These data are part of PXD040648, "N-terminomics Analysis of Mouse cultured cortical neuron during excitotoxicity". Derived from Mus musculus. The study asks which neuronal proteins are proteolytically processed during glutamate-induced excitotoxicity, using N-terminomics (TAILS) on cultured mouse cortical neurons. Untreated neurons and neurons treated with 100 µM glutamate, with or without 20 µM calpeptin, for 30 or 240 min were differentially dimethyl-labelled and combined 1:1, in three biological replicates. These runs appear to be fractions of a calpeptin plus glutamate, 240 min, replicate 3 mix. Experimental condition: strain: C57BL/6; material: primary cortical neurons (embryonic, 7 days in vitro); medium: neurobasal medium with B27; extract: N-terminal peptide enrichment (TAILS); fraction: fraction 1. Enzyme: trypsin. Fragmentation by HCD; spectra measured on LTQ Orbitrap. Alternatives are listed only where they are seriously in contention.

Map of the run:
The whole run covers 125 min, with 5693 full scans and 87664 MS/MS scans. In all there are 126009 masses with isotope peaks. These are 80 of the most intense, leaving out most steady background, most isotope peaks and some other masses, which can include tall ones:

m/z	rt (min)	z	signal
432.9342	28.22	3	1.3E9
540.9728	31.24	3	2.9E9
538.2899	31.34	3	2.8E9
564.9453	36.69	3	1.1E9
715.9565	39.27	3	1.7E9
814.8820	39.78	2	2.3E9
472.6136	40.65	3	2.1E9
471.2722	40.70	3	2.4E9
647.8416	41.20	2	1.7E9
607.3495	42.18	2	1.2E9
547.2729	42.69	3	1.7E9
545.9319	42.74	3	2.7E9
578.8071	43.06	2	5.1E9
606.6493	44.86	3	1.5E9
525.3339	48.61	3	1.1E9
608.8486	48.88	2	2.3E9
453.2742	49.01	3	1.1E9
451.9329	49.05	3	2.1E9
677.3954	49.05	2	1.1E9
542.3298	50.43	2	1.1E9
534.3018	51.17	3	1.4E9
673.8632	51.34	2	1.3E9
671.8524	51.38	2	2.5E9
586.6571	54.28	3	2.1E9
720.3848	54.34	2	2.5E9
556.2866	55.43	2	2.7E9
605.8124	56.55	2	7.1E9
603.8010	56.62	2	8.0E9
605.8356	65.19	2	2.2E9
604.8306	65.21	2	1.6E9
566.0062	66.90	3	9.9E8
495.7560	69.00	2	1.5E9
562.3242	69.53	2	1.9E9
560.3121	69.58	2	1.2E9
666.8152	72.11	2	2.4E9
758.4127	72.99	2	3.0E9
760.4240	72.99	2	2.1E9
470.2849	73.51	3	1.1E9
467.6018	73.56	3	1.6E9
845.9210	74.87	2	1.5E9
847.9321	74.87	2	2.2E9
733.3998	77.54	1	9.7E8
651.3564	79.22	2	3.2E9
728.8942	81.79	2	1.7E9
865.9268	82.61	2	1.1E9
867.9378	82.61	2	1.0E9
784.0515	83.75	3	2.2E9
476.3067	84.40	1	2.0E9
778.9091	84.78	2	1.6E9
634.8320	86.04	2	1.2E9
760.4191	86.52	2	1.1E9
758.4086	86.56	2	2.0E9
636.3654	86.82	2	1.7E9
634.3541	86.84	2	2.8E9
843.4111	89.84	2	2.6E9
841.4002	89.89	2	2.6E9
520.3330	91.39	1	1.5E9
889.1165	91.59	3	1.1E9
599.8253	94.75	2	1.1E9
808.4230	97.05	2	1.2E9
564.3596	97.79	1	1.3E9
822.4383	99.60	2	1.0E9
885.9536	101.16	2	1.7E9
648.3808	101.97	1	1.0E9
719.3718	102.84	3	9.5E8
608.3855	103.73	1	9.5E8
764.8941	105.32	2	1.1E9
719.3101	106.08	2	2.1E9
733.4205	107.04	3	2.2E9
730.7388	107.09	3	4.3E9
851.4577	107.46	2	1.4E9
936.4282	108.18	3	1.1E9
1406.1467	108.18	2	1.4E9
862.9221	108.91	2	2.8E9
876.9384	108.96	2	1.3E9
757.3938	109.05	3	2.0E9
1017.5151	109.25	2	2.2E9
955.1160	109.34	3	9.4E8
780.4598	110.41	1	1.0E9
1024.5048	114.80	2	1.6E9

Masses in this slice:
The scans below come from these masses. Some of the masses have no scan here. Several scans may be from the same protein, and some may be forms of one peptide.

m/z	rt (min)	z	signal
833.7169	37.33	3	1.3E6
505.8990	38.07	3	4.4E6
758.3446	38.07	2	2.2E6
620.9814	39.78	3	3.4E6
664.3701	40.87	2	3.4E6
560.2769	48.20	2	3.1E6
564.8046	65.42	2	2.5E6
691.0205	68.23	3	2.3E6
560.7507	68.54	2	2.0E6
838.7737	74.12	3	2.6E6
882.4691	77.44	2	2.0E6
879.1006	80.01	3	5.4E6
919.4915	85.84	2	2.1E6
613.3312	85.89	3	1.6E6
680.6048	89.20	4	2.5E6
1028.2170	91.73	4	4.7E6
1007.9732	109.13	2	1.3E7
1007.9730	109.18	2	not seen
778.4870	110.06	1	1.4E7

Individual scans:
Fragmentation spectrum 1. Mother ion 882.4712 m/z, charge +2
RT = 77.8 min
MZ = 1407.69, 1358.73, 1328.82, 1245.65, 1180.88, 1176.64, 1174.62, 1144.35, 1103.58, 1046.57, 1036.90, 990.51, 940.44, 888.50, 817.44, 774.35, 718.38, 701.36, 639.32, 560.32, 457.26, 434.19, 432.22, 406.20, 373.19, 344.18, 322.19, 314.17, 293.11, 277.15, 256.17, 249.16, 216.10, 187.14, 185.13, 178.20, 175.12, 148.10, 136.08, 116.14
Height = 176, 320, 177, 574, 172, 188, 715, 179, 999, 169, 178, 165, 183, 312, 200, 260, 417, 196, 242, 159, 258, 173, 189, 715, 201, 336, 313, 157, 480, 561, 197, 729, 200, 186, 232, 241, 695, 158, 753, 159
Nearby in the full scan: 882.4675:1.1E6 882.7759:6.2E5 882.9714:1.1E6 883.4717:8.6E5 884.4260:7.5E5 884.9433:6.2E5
Suggested sequence: IYELAAGGTAVGTGLNTR (prob. 99%)
Matched peaks:
175.12  y1
560.32  y5
817.44  y8
888.50  y9
1174.62  y13
1245.65  y14
1358.73  y15
277.15  b2
406.20  b3
718.38  b7
1046.57  b11
1103.58  b12
373.19  y3-NH3
701.36  y7-NH3
249.16  a2
185.13  int(LA)
216.10  int(NT)
256.17  int(LAA)
293.11  int(YE)
136.08  imm(Y)

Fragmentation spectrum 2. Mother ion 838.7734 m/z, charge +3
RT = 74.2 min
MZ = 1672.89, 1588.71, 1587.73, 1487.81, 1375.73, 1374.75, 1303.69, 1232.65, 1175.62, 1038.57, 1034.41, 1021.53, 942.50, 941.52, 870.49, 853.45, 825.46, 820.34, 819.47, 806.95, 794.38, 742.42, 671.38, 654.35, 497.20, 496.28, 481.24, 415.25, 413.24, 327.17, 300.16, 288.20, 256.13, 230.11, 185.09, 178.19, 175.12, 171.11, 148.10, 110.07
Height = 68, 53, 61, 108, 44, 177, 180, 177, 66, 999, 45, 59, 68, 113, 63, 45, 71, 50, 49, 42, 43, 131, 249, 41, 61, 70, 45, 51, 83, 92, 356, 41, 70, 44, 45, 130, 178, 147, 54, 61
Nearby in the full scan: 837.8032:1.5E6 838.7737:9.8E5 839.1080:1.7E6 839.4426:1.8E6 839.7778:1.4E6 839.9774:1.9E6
Suggested sequence: VGE(me)LTQEANALAAGHPAQAPAINTR (prob. 50%)
Matched peaks:
175.12  y1
671.38  y6
742.42  y7
870.49  y8
941.52  y9
1038.57  y10
1175.62  y11
1232.65  y12
1303.69  y13
1487.81  y15
1672.89  y17
300.16  b3
413.24  b4
654.35  y6-NH3
853.45  y8-NH3
1021.53  y10-NH3
496.28  b5-H2O
230.11  int(TQ)
110.07  imm(H)

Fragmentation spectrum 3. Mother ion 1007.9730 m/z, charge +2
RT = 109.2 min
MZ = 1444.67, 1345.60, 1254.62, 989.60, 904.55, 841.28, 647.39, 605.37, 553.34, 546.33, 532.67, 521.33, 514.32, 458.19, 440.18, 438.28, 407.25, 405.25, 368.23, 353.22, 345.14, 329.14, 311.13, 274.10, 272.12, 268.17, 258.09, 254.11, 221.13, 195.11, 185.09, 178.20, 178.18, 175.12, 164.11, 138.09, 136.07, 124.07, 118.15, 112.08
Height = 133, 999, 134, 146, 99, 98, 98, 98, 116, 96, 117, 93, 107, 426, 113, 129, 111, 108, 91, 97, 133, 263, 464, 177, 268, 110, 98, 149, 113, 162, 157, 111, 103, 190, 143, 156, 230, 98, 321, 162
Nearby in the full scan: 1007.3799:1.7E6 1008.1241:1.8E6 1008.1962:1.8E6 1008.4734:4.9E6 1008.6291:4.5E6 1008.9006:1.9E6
Suggested sequence: (ac)-AASGELVPC(cam)SVYFC(cam)GSIR (prob. 40%)
Matched peaks:
175.12  y1
1345.60  y11
1444.67  y12
185.09  b2
272.12  b3
329.14  b4
458.19  b5
254.11  b3-H2O
311.13  b4-H2O
440.18  b5-H2O
258.09  int(PC(cam))
274.10  int(SGE)
136.07  imm(Y)

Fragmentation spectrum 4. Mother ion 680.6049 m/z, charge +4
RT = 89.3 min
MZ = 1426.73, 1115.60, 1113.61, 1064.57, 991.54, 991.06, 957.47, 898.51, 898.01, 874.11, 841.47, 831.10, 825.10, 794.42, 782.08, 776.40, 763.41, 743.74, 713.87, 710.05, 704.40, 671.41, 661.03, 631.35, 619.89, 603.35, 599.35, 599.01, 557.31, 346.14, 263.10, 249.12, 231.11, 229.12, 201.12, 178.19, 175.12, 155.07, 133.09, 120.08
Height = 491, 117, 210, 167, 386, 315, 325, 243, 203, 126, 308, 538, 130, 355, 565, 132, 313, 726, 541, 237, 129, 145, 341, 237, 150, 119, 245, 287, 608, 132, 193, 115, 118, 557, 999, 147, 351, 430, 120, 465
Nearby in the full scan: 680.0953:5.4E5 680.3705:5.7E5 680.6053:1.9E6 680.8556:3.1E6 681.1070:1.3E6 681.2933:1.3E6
Suggested sequence: VEFDTFGELK(me2)VPTDK(me2)YYGAQTVR (prob. 90%)
Matched peaks:
175.12  y1
631.35  y6
794.42  y7
957.47  y8
1113.61  y9
557.31  y9(2+)
1426.73  y12
713.87  y12(2+)
763.41  y13(2+)
841.47  y14(2+)
898.01  y15(2+)
599.01  y15(3+)
991.06  y17(2+)
661.03  y17(3+)
1064.57  y18(2+)
710.05  y18(3+)
743.74  y19(3+)
782.08  y20(3+)
831.10  y21(3+)
874.11  y22(3+)
229.12  b2
776.40  y7-H2O
201.12  a2
231.11  int(TF-H2O)
249.12  int(TF)
263.10  int(FD)
120.08  imm(F)
898.51  y15(2+) M+1

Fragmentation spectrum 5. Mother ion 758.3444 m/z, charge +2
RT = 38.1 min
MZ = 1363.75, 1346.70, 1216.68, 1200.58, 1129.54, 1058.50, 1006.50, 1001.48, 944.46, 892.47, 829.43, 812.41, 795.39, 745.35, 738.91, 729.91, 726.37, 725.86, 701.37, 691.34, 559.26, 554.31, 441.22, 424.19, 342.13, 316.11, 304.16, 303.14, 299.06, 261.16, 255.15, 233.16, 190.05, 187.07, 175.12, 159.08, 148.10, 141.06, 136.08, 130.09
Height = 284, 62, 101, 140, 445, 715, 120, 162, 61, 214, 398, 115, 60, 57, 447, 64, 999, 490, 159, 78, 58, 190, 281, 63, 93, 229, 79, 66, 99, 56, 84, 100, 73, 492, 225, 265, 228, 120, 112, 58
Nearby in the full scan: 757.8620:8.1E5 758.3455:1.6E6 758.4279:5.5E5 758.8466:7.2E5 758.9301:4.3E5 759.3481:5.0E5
Suggested sequence: GEEAAGGDQFIHER (prob. 99%)
Matched peaks:
175.12  y1
304.16  y2
441.22  y3
554.31  y4
701.37  y5
829.43  y6
944.46  y7
1001.48  y8
1058.50  y9
1129.54  y10
1200.58  y11
187.07  b2
316.11  b3
424.19  y3-NH3
812.41  y6-NH3
159.08  a2

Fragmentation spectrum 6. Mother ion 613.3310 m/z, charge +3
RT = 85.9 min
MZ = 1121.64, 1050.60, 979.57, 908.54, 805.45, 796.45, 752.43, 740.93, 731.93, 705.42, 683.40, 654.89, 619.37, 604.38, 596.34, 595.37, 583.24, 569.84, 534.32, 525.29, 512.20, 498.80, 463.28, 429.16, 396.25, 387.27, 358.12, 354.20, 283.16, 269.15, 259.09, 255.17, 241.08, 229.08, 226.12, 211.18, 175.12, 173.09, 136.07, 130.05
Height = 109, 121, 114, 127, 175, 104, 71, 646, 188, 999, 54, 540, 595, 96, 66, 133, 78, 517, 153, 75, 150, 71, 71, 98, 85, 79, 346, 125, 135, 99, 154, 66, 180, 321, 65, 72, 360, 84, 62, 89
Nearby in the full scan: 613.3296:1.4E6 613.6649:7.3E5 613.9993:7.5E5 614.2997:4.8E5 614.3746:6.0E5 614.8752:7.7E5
Suggested sequence: (ac)-GEEATAVAAAGVRPELVR (prob. 99%)
Matched peaks:
175.12  y1
387.27  y3
463.28  y8(2+)
498.80  y9(2+)
534.32  y10(2+)
569.84  y11(2+)
619.37  y12(2+)
654.89  y13(2+)
705.42  y14(2+)
740.93  y15(2+)
805.45  y16(2+)
229.08  b2
358.12  b3
429.16  b4
596.34  y5-NH3
752.43  y6-NH3
908.54  y8-NH3
979.57  y9-NH3
1050.60  y10-NH3
1121.64  y11-NH3
731.93  y15-H2O(2+)
796.45  y16-H2O(2+)
512.20  b5-H2O
583.24  b6-H2O
173.09  int(AT)
241.08  int(EE-H2O)
259.09  int(EE)

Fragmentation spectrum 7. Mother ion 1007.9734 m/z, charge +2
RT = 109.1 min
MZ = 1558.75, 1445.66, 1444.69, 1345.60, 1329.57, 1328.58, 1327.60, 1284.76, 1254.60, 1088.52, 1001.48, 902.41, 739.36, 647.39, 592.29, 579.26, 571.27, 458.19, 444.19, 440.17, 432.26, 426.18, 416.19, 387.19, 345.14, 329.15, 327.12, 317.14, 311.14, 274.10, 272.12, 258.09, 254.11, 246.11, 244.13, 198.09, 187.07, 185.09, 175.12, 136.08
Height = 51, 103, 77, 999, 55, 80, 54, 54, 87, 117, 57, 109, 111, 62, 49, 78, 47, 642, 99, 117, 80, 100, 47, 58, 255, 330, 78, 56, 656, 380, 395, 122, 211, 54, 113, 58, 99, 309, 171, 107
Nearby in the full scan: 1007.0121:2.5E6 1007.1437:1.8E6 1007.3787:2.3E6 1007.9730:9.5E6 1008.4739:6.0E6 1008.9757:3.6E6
Suggested sequence: (ac)-AASGELVPC(cam)SVYFC(cam)GSIR (prob. 99%)
Matched peaks:
175.12  y1
432.26  y4
592.29  y5
739.36  y6
902.41  y7
1001.48  y8
1088.52  y9
1345.60  y11
1444.69  y12
185.09  b2
272.12  b3
329.15  b4
458.19  b5
571.27  b6
1327.60  y11-H2O
1328.58  y11-NH3
254.11  b3-H2O
311.14  b4-H2O
440.17  b5-H2O
244.13  a3
187.07  int(GE)
258.09  int(PC(cam))
274.10  int(SGE)
345.14  int(ASGE)
387.19  int(SGEL)
444.19  int(VPC(cam)S)
136.08  imm(Y)

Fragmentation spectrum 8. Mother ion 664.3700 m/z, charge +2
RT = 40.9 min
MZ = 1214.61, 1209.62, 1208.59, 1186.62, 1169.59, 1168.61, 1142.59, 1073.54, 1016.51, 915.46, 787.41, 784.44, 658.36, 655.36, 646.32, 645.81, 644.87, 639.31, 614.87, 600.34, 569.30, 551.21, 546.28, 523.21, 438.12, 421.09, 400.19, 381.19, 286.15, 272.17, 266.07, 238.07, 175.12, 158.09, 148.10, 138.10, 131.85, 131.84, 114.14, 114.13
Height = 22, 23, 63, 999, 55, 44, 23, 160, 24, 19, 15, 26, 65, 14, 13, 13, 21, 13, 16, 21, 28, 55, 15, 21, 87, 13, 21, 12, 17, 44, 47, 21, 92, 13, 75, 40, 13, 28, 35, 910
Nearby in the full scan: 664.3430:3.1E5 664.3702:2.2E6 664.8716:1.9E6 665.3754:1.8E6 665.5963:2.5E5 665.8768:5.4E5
Suggested sequence: (me2)-IIGTQEQLNQR (prob. 90%)
Matched peaks:
175.12  y1
658.36  y5
787.41  y6
1016.51  y8
1073.54  y9
1186.62  y10
158.09  y1-NH3
286.15  y2-NH3
400.19  y3-NH3
1168.61  y10-H2O
1169.59  y10-NH3
114.13  a1

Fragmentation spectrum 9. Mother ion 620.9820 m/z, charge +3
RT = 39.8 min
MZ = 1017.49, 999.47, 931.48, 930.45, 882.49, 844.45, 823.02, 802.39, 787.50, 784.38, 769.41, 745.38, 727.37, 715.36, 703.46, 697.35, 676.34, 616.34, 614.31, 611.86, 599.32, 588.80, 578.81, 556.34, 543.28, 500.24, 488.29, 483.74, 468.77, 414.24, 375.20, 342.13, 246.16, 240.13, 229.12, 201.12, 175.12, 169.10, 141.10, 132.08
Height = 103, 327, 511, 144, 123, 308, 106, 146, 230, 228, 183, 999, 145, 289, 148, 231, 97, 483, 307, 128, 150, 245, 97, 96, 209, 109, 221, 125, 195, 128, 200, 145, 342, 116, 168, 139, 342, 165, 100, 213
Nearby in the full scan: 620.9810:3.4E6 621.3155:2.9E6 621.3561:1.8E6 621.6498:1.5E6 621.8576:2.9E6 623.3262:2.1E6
Suggested sequence: AGEK(me2)EATSQSVEQLEAR (prob. 85%)
Matched peaks:
175.12  y1
246.16  y2
375.20  y3
488.29  y4
616.34  y5
745.38  y6
844.45  y7
931.48  y8
414.24  b4
543.28  b5
614.31  b6
715.36  b7
802.39  b8
930.45  b9
1017.49  b10
599.32  y5-NH3
727.37  y6-H2O
697.35  b7-H2O
784.38  b8-H2O
999.47  b10-H2O
500.24  b10-H2O(2+)
201.12  int(VE-CO)
229.12  int(VE)

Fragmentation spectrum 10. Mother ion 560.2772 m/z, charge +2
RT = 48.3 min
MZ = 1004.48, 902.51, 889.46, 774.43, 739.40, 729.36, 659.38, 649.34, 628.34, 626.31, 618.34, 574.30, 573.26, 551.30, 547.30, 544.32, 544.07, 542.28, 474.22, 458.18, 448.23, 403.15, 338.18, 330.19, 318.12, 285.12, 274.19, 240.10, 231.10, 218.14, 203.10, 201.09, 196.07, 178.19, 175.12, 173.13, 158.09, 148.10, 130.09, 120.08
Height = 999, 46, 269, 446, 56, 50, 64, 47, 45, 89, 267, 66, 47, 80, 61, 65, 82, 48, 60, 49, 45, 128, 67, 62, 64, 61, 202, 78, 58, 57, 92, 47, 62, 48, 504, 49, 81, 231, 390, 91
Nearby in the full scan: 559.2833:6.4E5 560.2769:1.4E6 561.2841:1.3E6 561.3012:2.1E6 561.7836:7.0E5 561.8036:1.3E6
Suggested sequence: (me2)-SDDGVAVIC(cam)R (prob. 90%)
Matched peaks:
175.12  y1
448.23  y3
547.30  y4
618.34  y5
774.43  y7
889.46  y8
1004.48  y9
231.10  b2
403.15  b4
573.26  b6
158.09  y1-NH3
318.12  y2-NH3
203.10  a2

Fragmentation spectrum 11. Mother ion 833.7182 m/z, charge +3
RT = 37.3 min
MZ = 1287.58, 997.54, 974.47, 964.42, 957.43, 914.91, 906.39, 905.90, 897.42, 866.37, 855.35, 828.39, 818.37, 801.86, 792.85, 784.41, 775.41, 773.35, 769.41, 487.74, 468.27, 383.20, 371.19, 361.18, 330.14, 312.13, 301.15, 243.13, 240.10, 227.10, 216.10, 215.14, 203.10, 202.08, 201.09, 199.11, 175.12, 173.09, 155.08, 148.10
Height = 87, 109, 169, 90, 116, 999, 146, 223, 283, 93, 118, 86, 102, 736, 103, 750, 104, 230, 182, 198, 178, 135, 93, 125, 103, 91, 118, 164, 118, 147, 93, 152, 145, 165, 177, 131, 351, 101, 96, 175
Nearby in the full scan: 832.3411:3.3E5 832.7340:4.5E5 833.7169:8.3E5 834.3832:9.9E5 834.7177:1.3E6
Suggested sequence: LEQSNVPEGPGSGTGDESSGPRGER (prob. 90%)
Matched peaks:
175.12  y1
361.18  y3
974.47  y9
487.74  y9(2+)
773.35  y16(2+)
801.86  y17(2+)
866.37  y18(2+)
914.91  y19(2+)
964.42  y20(2+)
243.13  b2
371.19  b3
897.42  b8
828.39  y8-NH3
957.43  y9-NH3
792.85  y17-H2O(2+)
905.90  y19-H2O(2+)
906.39  y19-NH3(2+)
215.14  a2
155.08  int(GP)
199.11  int(PE-CO)
202.08  int(SN)
216.10  int(QS)
227.10  int(PE)
301.15  int(SNV)
312.13  int(QSN-H2O)
330.14  int(QSN)

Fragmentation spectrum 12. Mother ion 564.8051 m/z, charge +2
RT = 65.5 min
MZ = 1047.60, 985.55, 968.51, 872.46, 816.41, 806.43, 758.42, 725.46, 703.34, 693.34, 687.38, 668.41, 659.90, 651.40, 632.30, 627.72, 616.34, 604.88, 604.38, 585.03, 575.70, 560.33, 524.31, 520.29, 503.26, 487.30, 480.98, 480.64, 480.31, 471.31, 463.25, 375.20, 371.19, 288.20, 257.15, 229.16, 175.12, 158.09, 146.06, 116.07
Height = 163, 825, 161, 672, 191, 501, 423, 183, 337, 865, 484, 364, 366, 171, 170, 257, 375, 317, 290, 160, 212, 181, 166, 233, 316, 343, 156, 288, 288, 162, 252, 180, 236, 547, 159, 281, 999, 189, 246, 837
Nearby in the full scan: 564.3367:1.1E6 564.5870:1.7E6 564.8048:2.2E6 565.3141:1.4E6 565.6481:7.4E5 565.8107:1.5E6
Suggested sequence: (me2)-DLNAAEALQR (prob. 90%)
Matched peaks:
175.12  y1
487.30  y4
616.34  y5
687.38  y6
758.42  y7
872.46  y8
985.55  y9
257.15  b2
371.19  b3
158.09  y1-NH3
968.51  y9-NH3
116.07  a1
229.16  a2

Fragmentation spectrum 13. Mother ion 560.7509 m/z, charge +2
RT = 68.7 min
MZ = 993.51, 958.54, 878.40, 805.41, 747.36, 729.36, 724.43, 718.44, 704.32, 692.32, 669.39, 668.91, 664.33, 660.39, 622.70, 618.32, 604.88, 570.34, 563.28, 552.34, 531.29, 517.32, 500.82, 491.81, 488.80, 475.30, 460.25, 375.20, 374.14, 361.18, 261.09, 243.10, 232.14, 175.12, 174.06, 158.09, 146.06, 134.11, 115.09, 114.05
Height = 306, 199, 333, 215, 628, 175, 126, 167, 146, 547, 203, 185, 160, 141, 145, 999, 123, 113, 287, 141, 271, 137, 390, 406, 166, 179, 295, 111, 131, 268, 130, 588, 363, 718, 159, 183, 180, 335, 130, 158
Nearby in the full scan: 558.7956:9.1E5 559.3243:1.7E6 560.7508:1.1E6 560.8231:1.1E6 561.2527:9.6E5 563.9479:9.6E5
Suggested sequence: (ac)-AEMESAVEGR (prob. 99%)
Matched peaks:
175.12  y1
232.14  y2
361.18  y3
460.25  y4
531.29  y5
618.32  y6
747.36  y7
878.40  y8
114.05  b1
243.10  b2
374.14  b3
158.09  y1-NH3
729.36  y7-H2O
261.09  int(EM)

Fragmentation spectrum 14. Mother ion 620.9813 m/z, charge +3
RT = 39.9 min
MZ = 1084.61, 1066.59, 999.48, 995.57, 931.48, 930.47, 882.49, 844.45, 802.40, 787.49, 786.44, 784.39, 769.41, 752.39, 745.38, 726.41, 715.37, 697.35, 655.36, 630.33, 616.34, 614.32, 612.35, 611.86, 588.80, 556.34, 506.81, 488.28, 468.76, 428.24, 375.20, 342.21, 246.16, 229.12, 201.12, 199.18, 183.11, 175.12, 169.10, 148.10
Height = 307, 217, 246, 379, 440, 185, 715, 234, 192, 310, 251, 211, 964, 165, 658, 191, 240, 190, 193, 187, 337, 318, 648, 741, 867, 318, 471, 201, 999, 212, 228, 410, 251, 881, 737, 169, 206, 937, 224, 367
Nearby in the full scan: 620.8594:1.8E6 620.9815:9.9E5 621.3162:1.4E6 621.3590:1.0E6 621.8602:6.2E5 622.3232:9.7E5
The same precursor as scan 9 and at about the same time. Shared peaks include scan 9's y1, y2, y3, y4, y5, y6, y7 and y8.
Suggested sequence: AGEK(me2)EATSQSVEQLEAR (prob. 80%)
Matched peaks:
175.12  y1
246.16  y2
375.20  y3
488.28  y4
616.34  y5
745.38  y6
844.45  y7
931.48  y8
614.32  b6
715.37  b7
802.40  b8
697.35  b7-H2O
784.39  b8-H2O
999.48  b10-H2O

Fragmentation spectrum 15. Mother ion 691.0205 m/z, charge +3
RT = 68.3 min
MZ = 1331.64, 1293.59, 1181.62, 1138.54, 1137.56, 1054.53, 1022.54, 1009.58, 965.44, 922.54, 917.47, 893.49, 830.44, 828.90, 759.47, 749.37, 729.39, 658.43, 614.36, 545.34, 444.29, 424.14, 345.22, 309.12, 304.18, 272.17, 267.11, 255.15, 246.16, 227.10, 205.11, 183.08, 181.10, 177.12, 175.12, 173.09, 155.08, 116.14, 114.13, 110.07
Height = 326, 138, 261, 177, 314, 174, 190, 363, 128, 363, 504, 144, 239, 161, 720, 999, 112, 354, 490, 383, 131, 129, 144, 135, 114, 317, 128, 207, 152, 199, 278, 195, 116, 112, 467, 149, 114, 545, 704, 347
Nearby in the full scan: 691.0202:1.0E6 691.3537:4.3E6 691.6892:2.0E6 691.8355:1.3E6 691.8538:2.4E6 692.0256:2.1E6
Suggested sequence: (me2)-LVSSPEVGHDEFSTQALAR (prob. 40%)
Matched peaks:
175.12  y1
246.16  y2
893.49  y8
1022.54  y9
1137.56  y10
1331.64  y12
828.90  y15(2+)
729.39  y7-NH3
114.13  a1
110.07  imm(H)

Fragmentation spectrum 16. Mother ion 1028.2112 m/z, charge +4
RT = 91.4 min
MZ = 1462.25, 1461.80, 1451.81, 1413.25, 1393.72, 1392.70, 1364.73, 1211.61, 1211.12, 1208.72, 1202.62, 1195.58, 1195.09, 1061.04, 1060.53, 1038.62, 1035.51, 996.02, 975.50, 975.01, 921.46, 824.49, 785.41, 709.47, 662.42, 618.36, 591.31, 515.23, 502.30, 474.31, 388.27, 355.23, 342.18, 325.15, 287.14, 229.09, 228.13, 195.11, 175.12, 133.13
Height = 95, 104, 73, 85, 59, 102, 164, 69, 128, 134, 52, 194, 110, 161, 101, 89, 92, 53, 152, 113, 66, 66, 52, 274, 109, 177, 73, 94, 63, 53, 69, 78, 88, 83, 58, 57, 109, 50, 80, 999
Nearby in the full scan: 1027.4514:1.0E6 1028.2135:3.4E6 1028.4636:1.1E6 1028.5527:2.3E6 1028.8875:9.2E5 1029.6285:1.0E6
Suggested sequence: (me2)-M(ox)LNNLTDC(cam)EDGDGGANPGDGNPK(me2)ESSPFINSTDTEK(me2)GR (prob. 40%)
Matched peaks:
175.12  y1
388.27  y3
618.36  y5
921.46  y8
1035.51  y9
1392.70  y12
975.01  y17(2+)
1060.53  y19(2+)
1195.09  y22(2+)
1061.04  y19(2+) M+1
1195.58  y22(2+) M+1

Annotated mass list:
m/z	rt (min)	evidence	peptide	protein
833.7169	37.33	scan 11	LEQSNVPEGPGSGTGDESSGPRGER	Sptbn2
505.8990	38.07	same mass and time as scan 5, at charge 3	GEEAAGGDQFIHER	Dnph1
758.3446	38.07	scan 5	GEEAAGGDQFIHER	Dnph1
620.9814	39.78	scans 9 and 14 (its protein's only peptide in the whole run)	AGEK(me2)EATSQSVEQLEAR	Homer3 (rests on one peptide)
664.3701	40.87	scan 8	(me2)-IIGTQEQLNQR	Sptbn2
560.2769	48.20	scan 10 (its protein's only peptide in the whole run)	(me2)-SDDGVAVIC(cam)R	Cadm2 (rests on one peptide)
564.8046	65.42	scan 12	(me2)-DLNAAEALQR	Sptbn2
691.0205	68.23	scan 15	(me2)-LVSSPEVGHDEFSTQALAR (only a guess)	Sptbn2, if the peptide is right
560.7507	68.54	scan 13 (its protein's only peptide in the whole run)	(ac)-AEMESAVEGR	Wdr36 (rests on one peptide)
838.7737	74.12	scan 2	VGE(me)LTQEANALAAGHPAQAPAINTR (only a guess)	Sptbn2, if the peptide is right
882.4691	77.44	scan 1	IYELAAGGTAVGTGLNTR	Fh
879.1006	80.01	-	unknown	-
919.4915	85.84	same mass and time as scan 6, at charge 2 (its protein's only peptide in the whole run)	(ac)-GEEATAVAAAGVRPELVR	Nhlrc1 (rests on one peptide)
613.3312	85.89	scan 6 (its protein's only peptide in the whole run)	(ac)-GEEATAVAAAGVRPELVR	Nhlrc1 (rests on one peptide)
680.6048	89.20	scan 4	VEFDTFGELK(me2)VPTDK(me2)YYGAQTVR	Fh
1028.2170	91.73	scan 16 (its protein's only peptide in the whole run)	(me2)-M(ox)LNNLTDC(cam)EDGDGGANPGDGNPK(me2)ESSPFINSTDTEK(me2)GR (only a guess)	Slc12a5 (or a close relative), if the peptide is right (rests on one peptide)
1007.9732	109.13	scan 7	(ac)-AASGELVPC(cam)SVYFC(cam)GSIR	Dnph1
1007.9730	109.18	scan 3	(ac)-AASGELVPC(cam)SVYFC(cam)GSIR (only a guess)	Dnph1, if the peptide is right
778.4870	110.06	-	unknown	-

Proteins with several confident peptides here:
- Scans 1 and 4: 2 peptides of Fumarate hydratase, mitochondrial (Fh, P97807). These scans cover residues 49-71 and 266-283 of its 507 residues.
- Scans 5 and 7: 2 peptides of 5-hydroxymethyl-dUMP N-hydrolase (Dnph1, Q80VJ3). These scans cover residues 2-19 and 55-68 of its 173 residues. Scan 3 may belong here too.
- Scans 8, 11 and 12: 3 peptides of Spectrin beta chain (Sptbn2, Q68FG2). These scans cover residues 929-939, 1831-1840 and 2158-2182 of its 2388 residues. Scans 2 and 15 may belong here too.